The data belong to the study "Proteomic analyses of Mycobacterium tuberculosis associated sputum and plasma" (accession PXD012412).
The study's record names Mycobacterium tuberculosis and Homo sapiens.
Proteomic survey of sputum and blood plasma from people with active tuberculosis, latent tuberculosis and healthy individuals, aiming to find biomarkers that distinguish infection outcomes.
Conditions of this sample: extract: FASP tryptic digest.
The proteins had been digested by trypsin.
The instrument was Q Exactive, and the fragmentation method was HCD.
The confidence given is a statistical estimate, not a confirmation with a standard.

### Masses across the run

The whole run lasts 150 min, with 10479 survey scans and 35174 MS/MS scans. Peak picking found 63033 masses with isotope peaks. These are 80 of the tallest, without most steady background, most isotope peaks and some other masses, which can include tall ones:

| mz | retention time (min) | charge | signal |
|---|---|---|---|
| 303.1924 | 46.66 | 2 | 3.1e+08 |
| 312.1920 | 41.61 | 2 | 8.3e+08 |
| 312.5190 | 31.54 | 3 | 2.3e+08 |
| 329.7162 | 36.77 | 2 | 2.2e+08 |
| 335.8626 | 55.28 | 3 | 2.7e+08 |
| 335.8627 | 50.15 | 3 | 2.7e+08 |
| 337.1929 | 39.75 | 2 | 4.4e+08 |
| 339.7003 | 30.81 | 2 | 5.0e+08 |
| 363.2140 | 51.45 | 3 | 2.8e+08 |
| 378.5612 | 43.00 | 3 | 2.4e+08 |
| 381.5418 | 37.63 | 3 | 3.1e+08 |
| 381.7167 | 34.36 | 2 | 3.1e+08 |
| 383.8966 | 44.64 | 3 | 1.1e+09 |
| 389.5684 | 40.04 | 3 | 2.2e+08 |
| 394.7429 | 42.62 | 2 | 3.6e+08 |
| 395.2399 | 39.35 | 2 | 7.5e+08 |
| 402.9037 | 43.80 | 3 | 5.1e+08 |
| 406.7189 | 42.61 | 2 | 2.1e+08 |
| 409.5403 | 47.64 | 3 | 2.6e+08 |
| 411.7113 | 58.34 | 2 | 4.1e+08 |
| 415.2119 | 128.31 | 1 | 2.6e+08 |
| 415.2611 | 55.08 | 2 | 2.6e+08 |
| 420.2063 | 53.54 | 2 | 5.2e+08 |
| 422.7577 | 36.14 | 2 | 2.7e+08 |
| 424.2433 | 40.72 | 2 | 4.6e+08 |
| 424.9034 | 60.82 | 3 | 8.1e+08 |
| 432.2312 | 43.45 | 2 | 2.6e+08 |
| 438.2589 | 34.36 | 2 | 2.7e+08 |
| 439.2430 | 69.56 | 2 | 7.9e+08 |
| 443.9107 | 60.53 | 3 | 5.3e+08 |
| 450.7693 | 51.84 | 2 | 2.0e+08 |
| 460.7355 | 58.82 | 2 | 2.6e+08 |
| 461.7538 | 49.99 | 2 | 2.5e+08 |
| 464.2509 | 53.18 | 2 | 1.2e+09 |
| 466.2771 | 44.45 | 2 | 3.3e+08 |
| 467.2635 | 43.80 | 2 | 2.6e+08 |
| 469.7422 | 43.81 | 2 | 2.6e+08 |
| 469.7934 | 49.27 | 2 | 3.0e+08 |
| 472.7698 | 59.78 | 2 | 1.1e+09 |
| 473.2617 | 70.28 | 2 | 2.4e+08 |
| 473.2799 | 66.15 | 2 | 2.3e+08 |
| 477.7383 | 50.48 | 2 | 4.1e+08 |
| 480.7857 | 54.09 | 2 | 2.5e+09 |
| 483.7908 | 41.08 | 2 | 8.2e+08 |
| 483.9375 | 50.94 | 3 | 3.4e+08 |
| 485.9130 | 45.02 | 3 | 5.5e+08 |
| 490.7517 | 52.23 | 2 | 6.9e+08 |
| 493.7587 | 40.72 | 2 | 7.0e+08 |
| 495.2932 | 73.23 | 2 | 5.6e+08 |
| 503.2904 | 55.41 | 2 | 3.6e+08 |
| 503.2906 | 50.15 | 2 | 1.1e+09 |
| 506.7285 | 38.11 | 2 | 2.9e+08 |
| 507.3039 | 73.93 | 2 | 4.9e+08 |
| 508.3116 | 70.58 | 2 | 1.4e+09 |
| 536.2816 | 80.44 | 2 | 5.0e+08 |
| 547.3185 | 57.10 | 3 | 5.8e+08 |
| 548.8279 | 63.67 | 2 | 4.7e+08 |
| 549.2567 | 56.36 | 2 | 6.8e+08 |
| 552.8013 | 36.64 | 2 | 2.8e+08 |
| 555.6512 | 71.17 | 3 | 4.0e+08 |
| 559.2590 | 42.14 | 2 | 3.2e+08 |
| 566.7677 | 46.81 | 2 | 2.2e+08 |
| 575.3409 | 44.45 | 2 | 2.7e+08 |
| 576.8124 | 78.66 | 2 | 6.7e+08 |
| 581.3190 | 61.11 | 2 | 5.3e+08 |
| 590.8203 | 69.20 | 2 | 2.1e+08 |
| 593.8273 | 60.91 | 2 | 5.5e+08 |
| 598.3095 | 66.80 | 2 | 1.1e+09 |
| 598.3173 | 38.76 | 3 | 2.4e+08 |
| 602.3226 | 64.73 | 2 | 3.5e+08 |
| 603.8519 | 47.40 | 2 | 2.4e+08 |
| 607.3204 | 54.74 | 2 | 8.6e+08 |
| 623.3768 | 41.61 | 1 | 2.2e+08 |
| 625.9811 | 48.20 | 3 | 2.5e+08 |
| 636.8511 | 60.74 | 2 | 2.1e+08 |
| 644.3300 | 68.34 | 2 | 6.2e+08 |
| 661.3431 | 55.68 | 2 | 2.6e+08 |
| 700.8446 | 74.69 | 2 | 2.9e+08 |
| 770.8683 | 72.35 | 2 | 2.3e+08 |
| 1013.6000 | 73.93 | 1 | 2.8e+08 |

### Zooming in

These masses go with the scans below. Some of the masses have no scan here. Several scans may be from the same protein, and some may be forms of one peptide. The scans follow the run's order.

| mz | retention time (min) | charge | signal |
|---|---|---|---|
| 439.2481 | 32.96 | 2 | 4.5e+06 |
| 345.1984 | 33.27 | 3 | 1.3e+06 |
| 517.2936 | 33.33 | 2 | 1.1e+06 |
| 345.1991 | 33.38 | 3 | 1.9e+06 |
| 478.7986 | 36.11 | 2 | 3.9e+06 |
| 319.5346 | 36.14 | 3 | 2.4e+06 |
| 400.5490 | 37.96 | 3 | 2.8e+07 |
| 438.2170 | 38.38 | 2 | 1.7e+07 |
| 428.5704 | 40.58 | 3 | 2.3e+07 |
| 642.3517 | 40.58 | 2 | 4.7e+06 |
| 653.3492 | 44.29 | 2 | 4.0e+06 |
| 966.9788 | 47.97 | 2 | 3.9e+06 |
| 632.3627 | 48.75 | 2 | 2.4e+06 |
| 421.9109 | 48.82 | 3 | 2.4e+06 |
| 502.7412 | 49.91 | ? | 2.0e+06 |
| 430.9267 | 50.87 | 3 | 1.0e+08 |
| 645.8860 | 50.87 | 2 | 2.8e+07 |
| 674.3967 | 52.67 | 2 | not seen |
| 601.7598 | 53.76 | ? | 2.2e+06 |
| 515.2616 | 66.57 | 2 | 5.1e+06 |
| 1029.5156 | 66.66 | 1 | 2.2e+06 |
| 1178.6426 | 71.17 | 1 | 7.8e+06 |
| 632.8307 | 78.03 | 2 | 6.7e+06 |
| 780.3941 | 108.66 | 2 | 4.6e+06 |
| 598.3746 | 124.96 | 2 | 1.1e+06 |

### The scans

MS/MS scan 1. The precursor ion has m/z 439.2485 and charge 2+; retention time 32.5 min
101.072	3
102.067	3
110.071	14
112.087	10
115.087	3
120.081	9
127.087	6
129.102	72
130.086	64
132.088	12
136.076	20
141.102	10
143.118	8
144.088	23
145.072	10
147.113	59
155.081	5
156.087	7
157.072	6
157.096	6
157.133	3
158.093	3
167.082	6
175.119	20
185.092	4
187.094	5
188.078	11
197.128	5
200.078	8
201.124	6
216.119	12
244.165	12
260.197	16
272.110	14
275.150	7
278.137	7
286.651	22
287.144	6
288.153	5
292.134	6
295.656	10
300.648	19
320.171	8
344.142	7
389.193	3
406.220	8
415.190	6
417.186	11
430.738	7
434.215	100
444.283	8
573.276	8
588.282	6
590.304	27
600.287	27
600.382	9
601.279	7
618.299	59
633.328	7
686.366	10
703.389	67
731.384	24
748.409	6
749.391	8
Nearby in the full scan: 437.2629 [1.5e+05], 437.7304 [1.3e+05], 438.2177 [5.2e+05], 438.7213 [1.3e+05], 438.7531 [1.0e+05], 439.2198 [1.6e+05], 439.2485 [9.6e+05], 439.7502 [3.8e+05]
Potential peptides:
  YRNPSLK [tentative]
  RYNPSLK [doubtful]
Another sequence also explains some of the peaks.
Marked peaks for the leading candidate:
434.215 → b3
129.102 → y1-H2O
703.389 → a6
130.086 → y1-NH3
147.113 → y1
618.299 → b5
590.304 → a5
600.287 → b5-H2O
731.384 → b6
136.076 → imm Y
300.648 → b5-H2O++
260.197 → y2
417.186 → b3-NH3
112.087 → imm R-NH3
320.171 → b2
406.220 → a3
444.283 → y4
430.738 → precursor-NH3++
601.279 → b5-NH3
201.124 → int. SL
157.096 → int. PS-CO
167.082 → int. PS-H2O
185.092 → int. PS

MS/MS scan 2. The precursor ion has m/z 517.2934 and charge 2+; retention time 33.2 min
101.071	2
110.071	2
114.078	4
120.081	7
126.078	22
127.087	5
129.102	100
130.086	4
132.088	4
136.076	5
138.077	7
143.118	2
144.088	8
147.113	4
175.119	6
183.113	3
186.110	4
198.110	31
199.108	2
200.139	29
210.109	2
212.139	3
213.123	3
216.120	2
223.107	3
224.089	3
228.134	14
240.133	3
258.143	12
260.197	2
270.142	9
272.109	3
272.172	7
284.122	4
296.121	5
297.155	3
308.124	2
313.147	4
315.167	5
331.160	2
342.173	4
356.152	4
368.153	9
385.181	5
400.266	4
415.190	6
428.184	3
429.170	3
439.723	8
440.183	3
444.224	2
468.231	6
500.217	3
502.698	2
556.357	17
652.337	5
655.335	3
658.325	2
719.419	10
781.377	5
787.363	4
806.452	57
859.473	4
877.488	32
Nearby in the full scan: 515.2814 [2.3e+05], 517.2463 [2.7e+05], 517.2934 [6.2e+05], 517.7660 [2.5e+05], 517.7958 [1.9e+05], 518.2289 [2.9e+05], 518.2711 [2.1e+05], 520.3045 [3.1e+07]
Potential peptides:
  (cam)-VASYGVKPR [fairly confident]
Marked peaks:
129.102 → a1
806.452 → y7
877.488 → y8
200.139 → a2
556.357 → y5
228.134 → b2
719.419 → y6
272.172 → y2
175.119 → y1
315.167 → b3
136.076 → imm Y
859.473 → b8
400.266 → y3
297.155 → b3-H2O
308.124 → int. SYG

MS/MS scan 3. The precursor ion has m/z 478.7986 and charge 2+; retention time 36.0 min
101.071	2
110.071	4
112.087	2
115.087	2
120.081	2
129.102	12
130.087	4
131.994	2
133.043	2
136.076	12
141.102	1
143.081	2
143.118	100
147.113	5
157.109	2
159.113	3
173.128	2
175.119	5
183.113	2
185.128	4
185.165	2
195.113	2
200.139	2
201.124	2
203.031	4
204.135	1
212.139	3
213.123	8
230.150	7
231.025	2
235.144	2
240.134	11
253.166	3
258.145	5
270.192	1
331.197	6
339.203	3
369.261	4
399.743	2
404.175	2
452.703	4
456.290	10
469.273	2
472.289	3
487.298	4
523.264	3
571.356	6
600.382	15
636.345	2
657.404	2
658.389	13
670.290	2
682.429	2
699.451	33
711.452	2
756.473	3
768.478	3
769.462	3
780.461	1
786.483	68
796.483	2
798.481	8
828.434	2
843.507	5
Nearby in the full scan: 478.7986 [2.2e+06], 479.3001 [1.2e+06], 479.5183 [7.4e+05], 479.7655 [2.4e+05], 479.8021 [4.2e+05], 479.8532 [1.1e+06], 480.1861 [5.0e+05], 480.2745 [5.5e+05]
Potential peptides:
  (cam)-ISVIRPSK [leaning]
Marked peaks:
143.118 → a1
786.483 → y7
699.451 → y6
600.382 → y5
129.102 → y1-H2O
240.134 → b2-H2O
456.290 → int. SVIR
230.150 → a2
331.197 → y3
258.145 → b2
147.113 → y1
130.087 → y1-NH3
487.298 → y4
369.261 → int. VIR
769.462 → y7-NH3
768.478 → y7-H2O
339.203 → b3-H2O
112.087 → imm R-NH3
682.429 → y6-NH3
270.192 → int. IR

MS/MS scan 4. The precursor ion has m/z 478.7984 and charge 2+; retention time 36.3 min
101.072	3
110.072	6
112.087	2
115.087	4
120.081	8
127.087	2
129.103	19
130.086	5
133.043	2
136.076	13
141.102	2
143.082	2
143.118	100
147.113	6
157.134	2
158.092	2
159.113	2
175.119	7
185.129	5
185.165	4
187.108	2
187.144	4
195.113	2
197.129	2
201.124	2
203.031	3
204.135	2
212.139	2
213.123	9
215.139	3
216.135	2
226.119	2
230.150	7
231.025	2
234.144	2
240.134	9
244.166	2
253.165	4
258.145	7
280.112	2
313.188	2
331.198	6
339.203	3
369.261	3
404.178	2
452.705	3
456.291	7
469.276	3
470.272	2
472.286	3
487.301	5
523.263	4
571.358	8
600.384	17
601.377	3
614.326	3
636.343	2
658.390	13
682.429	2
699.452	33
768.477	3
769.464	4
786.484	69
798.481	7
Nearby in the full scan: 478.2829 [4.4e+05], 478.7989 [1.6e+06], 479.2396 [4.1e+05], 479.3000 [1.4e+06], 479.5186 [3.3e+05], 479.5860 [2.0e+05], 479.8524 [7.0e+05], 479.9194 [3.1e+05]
Potential peptides:
  (cam)-ISVIRPSK [fairly confident]
Marked peaks:
143.118 → a1
786.484 → y7
699.452 → y6
129.103 → y1-H2O
600.384 → y5
240.134 → b2-H2O
456.291 → int. SVIR
230.150 → a2
258.145 → b2
147.113 → y1
331.198 → y3
130.086 → y1-NH3
487.301 → y4
769.464 → y7-NH3
339.203 → b3-H2O
369.261 → int. VIR
768.477 → y7-H2O
470.272 → y4-NH3
682.429 → y6-NH3
187.108 → int. SV
159.113 → int. SV-CO
313.188 → y3-H2O
216.135 → y2-H2O
234.144 → y2
112.087 → imm R-NH3

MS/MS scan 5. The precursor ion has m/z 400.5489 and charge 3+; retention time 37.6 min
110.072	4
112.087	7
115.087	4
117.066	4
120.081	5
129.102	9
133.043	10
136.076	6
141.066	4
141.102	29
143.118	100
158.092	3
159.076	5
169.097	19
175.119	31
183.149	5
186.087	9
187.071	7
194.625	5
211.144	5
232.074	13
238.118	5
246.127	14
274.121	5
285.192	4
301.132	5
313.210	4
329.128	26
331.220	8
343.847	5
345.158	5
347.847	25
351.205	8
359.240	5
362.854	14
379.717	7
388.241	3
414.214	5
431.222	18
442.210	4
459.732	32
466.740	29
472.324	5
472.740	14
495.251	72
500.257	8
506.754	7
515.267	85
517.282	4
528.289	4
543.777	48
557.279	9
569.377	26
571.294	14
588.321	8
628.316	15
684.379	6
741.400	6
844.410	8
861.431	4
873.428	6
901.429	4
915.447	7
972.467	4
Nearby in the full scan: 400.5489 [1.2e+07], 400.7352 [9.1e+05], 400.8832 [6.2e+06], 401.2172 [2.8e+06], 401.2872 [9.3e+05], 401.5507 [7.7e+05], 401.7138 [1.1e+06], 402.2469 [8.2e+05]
Potential peptides:
  IPAC(cam)IAGE(cam)RR [tentative]
  (cam)-IPAC(cam)IAGERR [doubtful]
Localization is not certain.
Marked peaks for the leading candidate:
495.251 → y8++
543.777 → y9++
459.732 → y7++
175.119 → y1
329.128 → int. PAC(cam)
628.316 → y5-NH3
362.854 → y9+++
133.043 → imm C(cam)
557.279 → y4-NH3
500.257 → y3-NH3
331.220 → y2
112.087 → imm R-NH3
379.717 → y6++
741.400 → y6-NH3
183.149 → a2
211.144 → b2
345.158 → int. AC(cam)I
414.214 → a4
313.210 → y2-H2O
901.429 → y7-NH3
972.467 → y8-NH3
517.282 → y3
442.210 → b4
158.092 → y1-NH3

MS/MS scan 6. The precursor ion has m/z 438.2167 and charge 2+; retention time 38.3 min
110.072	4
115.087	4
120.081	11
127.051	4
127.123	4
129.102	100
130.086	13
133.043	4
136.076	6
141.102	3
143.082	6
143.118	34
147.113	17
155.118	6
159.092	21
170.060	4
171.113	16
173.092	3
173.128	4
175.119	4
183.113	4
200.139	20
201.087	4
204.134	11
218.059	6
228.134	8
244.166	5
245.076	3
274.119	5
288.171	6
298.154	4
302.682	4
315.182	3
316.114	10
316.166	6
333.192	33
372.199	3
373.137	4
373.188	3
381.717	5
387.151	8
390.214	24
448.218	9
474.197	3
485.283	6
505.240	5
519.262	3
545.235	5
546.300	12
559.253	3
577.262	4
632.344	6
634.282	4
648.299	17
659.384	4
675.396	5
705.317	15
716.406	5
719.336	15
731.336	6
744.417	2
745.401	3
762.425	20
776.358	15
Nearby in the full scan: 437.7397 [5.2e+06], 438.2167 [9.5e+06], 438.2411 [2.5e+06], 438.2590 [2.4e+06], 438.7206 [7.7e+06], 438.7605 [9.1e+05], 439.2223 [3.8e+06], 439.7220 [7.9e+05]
Potential peptides:
  (cam)-VAAEDWK [leaning]
Marked peaks:
129.102 → a1
333.192 → y2
159.092 → imm W
200.139 → a2
147.113 → y1
648.299 → y5
719.336 → y6
130.086 → y1-NH3
316.114 → int. AED
448.218 → y3
228.134 → b2
387.151 → int. AAED
143.082 → int. AA
316.166 → y2-NH3
201.087 → int. AE
577.262 → y4
115.087 → int. AA-CO
245.076 → int. ED
173.092 → int. AE-CO
315.182 → y2-H2O
559.253 → y4-H2O

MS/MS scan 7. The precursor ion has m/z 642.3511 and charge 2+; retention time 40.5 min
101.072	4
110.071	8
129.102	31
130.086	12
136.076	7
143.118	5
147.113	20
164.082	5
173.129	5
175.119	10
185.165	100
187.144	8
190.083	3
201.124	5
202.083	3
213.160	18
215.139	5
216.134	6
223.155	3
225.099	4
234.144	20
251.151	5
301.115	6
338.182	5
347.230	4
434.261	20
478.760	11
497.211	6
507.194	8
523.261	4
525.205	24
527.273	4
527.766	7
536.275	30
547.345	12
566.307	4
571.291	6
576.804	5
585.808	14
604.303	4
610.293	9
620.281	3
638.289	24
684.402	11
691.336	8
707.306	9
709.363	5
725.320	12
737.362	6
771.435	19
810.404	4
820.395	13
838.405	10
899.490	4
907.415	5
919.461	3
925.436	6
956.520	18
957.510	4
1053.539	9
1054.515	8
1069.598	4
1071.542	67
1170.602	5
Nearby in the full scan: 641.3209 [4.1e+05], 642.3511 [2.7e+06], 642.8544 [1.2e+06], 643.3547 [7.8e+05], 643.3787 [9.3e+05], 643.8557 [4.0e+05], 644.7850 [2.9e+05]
Potential peptides:
  LVN(deam)GQSHISLSK [confident]
Marked peaks:
185.165 → a2
1071.542 → y10
129.102 → y1-H2O
536.275 → y10++
434.261 → y4
147.113 → y1
234.144 → y2
771.435 → y7
213.160 → b2
956.520 → y9
585.808 → y11++
130.086 → y1-NH3
547.345 → y5
684.402 → y6
478.760 → y9++
1053.539 → y10-H2O
110.071 → imm H
1054.515 → y10-NH3
527.766 → y10-NH3++
216.134 → y2-H2O
301.115 → int. N(deam)GQ
737.362 → b7
338.182 → int. SHI
201.124 → int. IS
251.151 → int. HI
709.363 → a7
173.129 → int. IS-CO
1170.602 → y11
576.804 → y11-H2O++
101.072 → imm Q
225.099 → int. SH
347.230 → y3
899.490 → y8
527.273 → y10-H2O++
919.461 → b9-H2O
223.155 → int. HI-CO

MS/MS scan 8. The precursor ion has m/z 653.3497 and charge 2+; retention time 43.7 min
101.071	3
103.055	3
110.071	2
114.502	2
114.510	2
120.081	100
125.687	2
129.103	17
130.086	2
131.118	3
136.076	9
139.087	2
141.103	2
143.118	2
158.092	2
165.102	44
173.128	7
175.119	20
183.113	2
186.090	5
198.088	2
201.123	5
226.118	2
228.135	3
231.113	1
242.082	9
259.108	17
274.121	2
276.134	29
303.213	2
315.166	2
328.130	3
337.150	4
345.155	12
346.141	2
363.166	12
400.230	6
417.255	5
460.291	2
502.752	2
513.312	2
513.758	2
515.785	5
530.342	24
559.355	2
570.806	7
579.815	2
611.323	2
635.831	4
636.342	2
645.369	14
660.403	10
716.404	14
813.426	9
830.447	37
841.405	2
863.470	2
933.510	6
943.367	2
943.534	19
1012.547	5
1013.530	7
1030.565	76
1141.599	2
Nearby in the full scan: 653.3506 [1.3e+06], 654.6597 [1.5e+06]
Potential peptides:
  FQSLNADINKR [confident]
Marked peaks:
120.081 → imm F
1030.565 → y9
830.447 → y7
276.134 → b2
530.342 → y4
175.119 → y1
943.534 → y8
259.108 → b2-NH3
645.369 → y5
716.404 → y6
345.155 → b3-H2O
363.166 → b3
813.426 → y7-NH3
1013.530 → y9-NH3
173.128 → int. SL-CO
570.806 → y10-H2O++
400.230 → y3-NH3
417.255 → y3
1012.547 → y9-H2O
515.785 → y9++
201.123 → int. SL
228.135 → int. LN
101.071 → imm Q
579.815 → y10++
1141.599 → y10-NH3
158.092 → y1-NH3
346.141 → b3-NH3
315.166 → int. SLN
183.113 → int. SL-H2O
303.213 → y2
513.312 → y4-NH3

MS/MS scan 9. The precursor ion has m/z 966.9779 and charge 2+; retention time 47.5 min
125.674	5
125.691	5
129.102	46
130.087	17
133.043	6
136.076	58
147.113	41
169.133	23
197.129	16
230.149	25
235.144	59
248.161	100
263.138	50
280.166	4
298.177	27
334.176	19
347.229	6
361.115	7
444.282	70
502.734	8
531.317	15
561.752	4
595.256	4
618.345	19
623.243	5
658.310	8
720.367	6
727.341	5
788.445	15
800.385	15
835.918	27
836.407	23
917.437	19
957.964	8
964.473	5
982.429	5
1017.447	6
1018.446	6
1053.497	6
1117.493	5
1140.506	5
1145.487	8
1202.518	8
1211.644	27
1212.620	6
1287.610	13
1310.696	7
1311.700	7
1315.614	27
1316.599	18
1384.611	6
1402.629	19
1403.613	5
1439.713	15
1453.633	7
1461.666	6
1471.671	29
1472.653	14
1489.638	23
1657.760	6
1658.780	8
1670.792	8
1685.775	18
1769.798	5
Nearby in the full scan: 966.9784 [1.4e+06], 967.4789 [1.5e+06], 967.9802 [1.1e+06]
Potential peptides:
  VYAC(cam)EVTH(cam)QGLSSPVTK [leaning]
Marked peaks:
248.161 → y2
444.282 → y4
235.144 → a2
136.076 → imm Y
263.138 → b2
129.102 → y1-H2O
147.113 → y1
1471.671 → b13-H2O
1211.644 → y11
1315.614 → b11
835.918 → y15++
298.177 → int. PVT
230.149 → y2-H2O
169.133 → int. PV-CO
917.437 → y16++
1402.629 → b12
334.176 → b3
618.345 → y6
1685.775 → b15
130.087 → y1-NH3
197.129 → int. PV
788.445 → y8
800.385 → y14++
531.317 → y5
1472.653 → b13-NH3
1287.610 → a11
1670.792 → y15
957.964 → precursor-H2O++
1202.518 → b10
658.310 → b11++
1145.487 → b9
1311.700 → y12 iso1
1310.696 → y12
361.115 → int. AC(cam)E
1384.611 → b12-H2O
720.367 → y13++
1018.446 → b8 iso1
1017.447 → b8
133.043 → imm C(cam)
347.229 → y3
1769.798 → b16-NH3
623.243 → b5
595.256 → a5
280.166 → int. PVT-H2O

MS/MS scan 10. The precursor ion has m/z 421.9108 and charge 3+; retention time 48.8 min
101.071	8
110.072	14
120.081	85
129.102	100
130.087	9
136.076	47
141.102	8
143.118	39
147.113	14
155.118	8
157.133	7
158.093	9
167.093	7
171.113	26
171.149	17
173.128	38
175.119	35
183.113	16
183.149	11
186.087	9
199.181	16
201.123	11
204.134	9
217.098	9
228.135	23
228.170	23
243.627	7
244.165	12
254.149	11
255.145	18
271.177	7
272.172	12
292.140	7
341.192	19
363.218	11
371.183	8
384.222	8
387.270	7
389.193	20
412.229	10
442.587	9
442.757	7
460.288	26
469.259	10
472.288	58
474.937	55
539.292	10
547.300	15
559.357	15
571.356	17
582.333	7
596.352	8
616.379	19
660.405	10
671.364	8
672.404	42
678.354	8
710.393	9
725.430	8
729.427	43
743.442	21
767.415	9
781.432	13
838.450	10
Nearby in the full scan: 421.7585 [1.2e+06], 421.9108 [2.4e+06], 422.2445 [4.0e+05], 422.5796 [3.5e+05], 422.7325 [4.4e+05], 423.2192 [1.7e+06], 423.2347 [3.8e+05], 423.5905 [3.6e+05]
Potential peptides:
  (ac)-KRDPPAPVSVR [fairly confident]
  K(ac)RDPPAPVSVR [doubtful]
Localization is not certain.
Marked peaks for the leading candidate:
143.118 → a1
175.119 → y1
171.113 → b1
460.288 → y4
363.218 → y7++
469.259 → y9++
539.292 → b4
158.093 → y1-NH3
725.430 → y7

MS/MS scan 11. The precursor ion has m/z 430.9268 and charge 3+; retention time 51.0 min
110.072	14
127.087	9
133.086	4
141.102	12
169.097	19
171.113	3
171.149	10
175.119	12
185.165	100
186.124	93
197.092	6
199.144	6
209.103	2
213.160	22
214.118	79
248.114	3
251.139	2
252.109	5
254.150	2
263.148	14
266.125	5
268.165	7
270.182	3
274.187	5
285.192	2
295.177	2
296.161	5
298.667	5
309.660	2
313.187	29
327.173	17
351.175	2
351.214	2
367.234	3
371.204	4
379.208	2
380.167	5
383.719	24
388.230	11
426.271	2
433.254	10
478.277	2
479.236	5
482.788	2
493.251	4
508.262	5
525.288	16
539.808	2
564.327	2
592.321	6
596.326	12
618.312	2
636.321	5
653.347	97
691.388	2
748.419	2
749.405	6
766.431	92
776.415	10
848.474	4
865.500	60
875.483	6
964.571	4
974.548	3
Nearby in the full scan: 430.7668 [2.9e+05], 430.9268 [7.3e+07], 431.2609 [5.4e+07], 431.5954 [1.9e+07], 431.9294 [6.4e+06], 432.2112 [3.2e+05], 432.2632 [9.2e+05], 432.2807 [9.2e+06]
Potential peptides:
  LVNVVLGAHNVR [confident]
Marked peaks:
185.165 → a2
653.347 → y6
186.124 → int. VN-CO
766.431 → y7
214.118 → int. VN
865.500 → y8
313.187 → int. VNV
383.719 → y7++
213.160 → b2
327.173 → y6++
525.288 → y4
110.072 → imm H
263.148 → y4++
175.119 → y1
596.326 → y5
388.230 → y3
433.254 → y8++
171.149 → int. VV-CO
749.405 → y7-NH3
199.144 → int. VV
508.262 → y4-NH3
380.167 → int. GAHN
636.321 → y6-NH3
298.667 → y5++
266.125 → int. GAH
274.187 → y2
252.109 → int. HN
964.571 → y9
848.474 → y8-NH3
371.204 → y3-NH3
270.182 → int. VLG
171.113 → int. LG
539.808 → y10++
209.103 → int. AH
379.208 → int. LGAH
426.271 → b4
351.175 → int. HNV
482.788 → y9++

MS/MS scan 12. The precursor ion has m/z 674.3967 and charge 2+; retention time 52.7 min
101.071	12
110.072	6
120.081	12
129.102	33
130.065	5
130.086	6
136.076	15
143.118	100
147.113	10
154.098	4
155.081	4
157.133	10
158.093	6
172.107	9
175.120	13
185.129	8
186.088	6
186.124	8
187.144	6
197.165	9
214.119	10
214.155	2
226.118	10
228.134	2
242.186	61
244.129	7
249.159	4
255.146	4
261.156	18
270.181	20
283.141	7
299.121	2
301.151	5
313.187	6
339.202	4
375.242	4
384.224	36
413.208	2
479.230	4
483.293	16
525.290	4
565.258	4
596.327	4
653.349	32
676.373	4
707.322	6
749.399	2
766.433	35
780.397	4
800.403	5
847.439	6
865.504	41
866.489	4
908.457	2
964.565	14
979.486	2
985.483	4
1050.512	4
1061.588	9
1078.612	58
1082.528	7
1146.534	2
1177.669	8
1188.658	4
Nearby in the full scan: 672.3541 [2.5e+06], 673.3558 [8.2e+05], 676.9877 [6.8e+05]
Compared with scan 11, the neutral mass is about 57.02 Da heavier. Shared peaks include scan 11's y1, y4, y5, y6, y7, y8 and y9. Shifted by that mass: that scan's b2 to 270.181, b4 to 483.293.
Potential peptides:
  (cam)-LVNVVLGAHNVR [leaning]
Marked peaks:
143.118 → a1
242.186 → a2
1078.612 → y10
865.504 → y8
384.224 → b3
766.433 → y7
653.349 → y6
270.181 → b2
483.293 → b4
964.565 → y9
175.120 → y1
214.119 → int. VN
1061.588 → y10-NH3
186.124 → int. VN-CO
158.093 → y1-NH3
313.187 → int. VNV
110.072 → imm H
596.327 → y5
525.290 → y4
749.399 → y7-NH3

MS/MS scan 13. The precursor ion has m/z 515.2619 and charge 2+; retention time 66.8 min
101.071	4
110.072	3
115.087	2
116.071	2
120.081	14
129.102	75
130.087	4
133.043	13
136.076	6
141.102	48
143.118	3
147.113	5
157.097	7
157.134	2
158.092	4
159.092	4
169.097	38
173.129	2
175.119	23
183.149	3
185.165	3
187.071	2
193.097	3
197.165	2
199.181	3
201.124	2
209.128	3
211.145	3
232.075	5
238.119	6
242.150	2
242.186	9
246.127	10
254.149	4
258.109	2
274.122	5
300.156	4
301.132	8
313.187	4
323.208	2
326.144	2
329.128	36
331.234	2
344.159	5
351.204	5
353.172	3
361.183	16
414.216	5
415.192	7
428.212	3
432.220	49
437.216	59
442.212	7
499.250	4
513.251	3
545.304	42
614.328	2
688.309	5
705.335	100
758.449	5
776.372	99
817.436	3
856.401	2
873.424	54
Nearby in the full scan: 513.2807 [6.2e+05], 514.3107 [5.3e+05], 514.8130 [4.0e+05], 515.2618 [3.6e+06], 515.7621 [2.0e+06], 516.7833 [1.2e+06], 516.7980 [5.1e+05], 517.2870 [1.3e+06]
Potential peptides:
  (carb)-IPAC(cam)IAGER [fairly confident]
Marked peaks:
705.335 → y6
776.372 → y7
129.102 → a1
437.216 → y8++
873.424 → y8
432.220 → y4
141.102 → int. PA-CO
545.304 → y5
169.097 → int. PA
329.128 → int. PAC(cam)
175.119 → y1
361.183 → y3
133.043 → imm C(cam)
246.127 → int. C(cam)I-CO
157.097 → b1
415.192 → y4-NH3
442.212 → int. PAC(cam)I
344.159 → y3-NH3
232.075 → int. AC(cam)
274.122 → int. C(cam)I
688.309 → y6-NH3
158.092 → y1-NH3
254.149 → b2
513.251 → int. PAC(cam)IA
428.212 → y8-H2O++
353.172 → y6++
187.071 → int. GE
856.401 → y8-NH3
242.150 → int. IAG
258.109 → int. AGE

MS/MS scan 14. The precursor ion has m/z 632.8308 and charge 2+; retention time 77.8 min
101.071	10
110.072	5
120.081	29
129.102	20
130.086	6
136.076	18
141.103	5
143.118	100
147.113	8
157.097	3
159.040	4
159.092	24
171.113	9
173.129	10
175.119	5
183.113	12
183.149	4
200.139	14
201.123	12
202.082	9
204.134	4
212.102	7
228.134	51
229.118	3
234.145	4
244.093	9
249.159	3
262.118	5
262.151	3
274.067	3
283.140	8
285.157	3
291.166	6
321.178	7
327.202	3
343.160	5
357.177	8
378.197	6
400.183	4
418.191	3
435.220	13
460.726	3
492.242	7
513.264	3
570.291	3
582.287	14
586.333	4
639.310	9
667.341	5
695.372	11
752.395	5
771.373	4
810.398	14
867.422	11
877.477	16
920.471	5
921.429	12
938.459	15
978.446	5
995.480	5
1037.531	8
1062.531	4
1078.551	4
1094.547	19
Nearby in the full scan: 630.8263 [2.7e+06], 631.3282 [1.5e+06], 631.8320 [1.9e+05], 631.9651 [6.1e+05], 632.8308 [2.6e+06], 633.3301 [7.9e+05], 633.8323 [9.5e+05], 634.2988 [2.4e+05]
Potential peptides:
  (cam)-LGVQDLFNSSK [fairly confident]
Marked peaks:
143.118 → a1
228.134 → b2
120.081 → imm F
129.102 → y1-H2O
1094.547 → y10
938.459 → y8
810.398 → y7
200.139 → a2
582.287 → y5
435.220 → y4
201.123 → int. DL-CO
921.429 → y8-NH3
695.372 → y6
101.071 → imm Q
171.113 → b1
244.093 → int. QD
202.082 → int. NS
147.113 → y1
357.177 → int. QDL
1037.531 → y9
321.178 → y3
130.086 → y1-NH3
343.160 → int. VQD
262.118 → int. FN
400.183 → int. GVQD
234.145 → y2
327.202 → b3
157.097 → int. GV
460.726 → y8-H2O++
229.118 → int. DL
570.291 → b5
285.157 → int. GVQ
418.191 → y4-NH3

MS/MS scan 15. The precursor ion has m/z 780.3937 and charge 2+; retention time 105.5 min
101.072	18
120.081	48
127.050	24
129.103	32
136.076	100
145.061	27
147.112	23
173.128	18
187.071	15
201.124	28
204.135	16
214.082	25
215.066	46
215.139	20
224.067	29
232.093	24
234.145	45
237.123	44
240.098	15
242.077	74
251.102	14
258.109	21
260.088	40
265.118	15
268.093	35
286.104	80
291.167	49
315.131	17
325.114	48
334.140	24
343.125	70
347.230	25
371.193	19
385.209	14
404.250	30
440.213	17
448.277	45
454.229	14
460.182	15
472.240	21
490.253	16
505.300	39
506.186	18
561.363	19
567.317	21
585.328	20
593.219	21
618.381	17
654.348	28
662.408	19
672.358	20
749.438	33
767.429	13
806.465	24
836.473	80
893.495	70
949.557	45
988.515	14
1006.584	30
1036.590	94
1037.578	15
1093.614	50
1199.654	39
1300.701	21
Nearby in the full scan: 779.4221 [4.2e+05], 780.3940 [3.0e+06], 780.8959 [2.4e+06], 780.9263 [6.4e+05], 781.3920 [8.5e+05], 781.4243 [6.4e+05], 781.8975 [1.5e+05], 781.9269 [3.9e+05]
Potential peptides:
  (cam)-DSTYSLSSTLTLSK [tentative]
  D(cam)STYSLSSTLTLSK [doubtful]
Localization is not certain.
Marked peaks for the leading candidate:
136.076 → imm Y
1036.590 → y10
836.473 → y8
242.077 → b2-H2O
343.125 → b3-H2O
448.277 → y4
234.145 → y2
949.557 → y9
237.123 → int. TY-CO
260.088 → b2
1199.654 → y11
749.438 → y7
129.103 → y1-H2O
201.124 → int. SL
145.061 → a1
347.230 → y3
232.093 → a2
147.112 → y1
1300.701 → y12
593.219 → b5-H2O
215.139 → int. TL
561.363 → y5
662.408 → y6
173.128 → int. SL-CO
506.186 → b4-H2O
265.118 → int. TY
251.102 → int. YS

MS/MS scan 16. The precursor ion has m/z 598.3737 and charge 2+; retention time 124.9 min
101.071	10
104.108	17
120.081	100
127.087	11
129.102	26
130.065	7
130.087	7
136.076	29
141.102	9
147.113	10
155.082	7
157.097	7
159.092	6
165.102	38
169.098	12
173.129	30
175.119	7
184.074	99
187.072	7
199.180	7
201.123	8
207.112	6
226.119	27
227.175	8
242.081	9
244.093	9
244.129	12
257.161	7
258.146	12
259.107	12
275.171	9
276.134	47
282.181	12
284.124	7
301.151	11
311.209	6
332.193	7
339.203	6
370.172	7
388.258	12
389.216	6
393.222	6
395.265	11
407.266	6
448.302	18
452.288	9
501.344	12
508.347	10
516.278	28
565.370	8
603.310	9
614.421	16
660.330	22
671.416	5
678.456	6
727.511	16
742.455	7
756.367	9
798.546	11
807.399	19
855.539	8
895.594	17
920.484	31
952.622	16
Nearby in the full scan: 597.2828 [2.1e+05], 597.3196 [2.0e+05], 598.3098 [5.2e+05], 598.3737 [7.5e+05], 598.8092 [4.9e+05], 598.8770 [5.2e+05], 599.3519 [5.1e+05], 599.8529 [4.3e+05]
Potential peptides:
  (carb)-SLGPALLLLQK [leaning]
Marked peaks:
226.119 → b2-H2O
129.102 → y1-H2O
448.302 → y8++
895.594 → y8
952.622 → y9
727.511 → y6
614.421 → y5
501.344 → y4
388.258 → y3
258.146 → y2-NH3
282.181 → int. PAL
244.129 → b2
301.151 → b3
395.265 → int. PALL
798.546 → y7
147.113 → y1
101.071 → imm Q
508.347 → int. PALLL
275.171 → y2
257.161 → y2-H2O
130.087 → y1-NH3
339.203 → int. LGPA

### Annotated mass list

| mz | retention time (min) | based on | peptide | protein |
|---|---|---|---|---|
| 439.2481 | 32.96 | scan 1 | YRNPSLK (only a guess) | - |
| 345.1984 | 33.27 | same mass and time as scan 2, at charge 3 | (cam)-VASYGVKPR | CFB |
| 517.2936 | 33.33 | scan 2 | (cam)-VASYGVKPR | CFB |
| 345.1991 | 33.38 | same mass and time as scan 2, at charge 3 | (cam)-VASYGVKPR | CFB |
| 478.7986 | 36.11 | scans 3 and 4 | (cam)-ISVIRPSK | CFB |
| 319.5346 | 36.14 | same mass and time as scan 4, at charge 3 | (cam)-ISVIRPSK | CFB |
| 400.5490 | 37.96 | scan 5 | IPAC(cam)IAGE(cam)RR (only a guess) | DEFA3 (or a close relative), if the peptide is right |
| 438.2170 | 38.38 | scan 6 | (cam)-VAAEDWK (uncertain) | Immunoglobulin alpha-2 heavy chain (P0DOX2) (or a close relative), if the peptide is right |
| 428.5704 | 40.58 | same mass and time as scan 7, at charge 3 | LVN(deam)GQSHISLSK | C4A (or a close relative) |
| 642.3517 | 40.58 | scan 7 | LVN(deam)GQSHISLSK | C4A (or a close relative) |
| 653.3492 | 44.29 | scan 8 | FQSLNADINKR | SERPINB1 |
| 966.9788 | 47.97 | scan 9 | VYAC(cam)EVTH(cam)QGLSSPVTK (uncertain) | Immunoglobulin kappa light chain (P0DOX7) (or a close relative), if the peptide is right |
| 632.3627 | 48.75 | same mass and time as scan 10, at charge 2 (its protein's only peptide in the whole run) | (ac)-KRDPPAPVSVR (site uncertain) | Uncharacterized protein (A0A916L8X5) (rests on one peptide) |
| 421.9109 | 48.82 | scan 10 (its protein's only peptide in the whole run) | (ac)-KRDPPAPVSVR (site uncertain) | Uncharacterized protein (A0A916L8X5) (rests on one peptide) |
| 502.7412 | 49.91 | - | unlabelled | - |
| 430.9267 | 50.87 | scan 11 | LVNVVLGAHNVR | PRTN3 |
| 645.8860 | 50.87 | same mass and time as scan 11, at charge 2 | LVNVVLGAHNVR | PRTN3 |
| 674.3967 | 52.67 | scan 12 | (cam)-LVNVVLGAHNVR (uncertain) | PRTN3, if the peptide is right |
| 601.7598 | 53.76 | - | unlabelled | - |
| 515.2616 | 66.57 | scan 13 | (carb)-IPAC(cam)IAGER | DEFA3 (or a close relative) |
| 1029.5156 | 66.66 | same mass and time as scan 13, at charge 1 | (carb)-IPAC(cam)IAGER | DEFA3 (or a close relative) |
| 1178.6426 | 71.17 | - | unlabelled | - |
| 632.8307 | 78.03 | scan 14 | (cam)-LGVQDLFNSSK | SERPINB1 |
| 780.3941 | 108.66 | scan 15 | (cam)-DSTYSLSSTLTLSK (only a guess) | Immunoglobulin kappa light chain (P0DOX7) (or a close relative), if the peptide is right |
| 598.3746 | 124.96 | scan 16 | (carb)-SLGPALLLLQK (uncertain) | MMP9, if the peptide is right |

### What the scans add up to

- Scans 2 and 4: 2 peptides of Complement factor B (CFB, P00751). These scans cover residues 300-308 and 499-506 of its 764 residues. Scan 3 may belong here too.
- Scans 8 and 14: 2 peptides of Leukocyte elastase inhibitor (SERPINB1, P30740). These scans cover residues 70-80 and 291-301 of its 379 residues.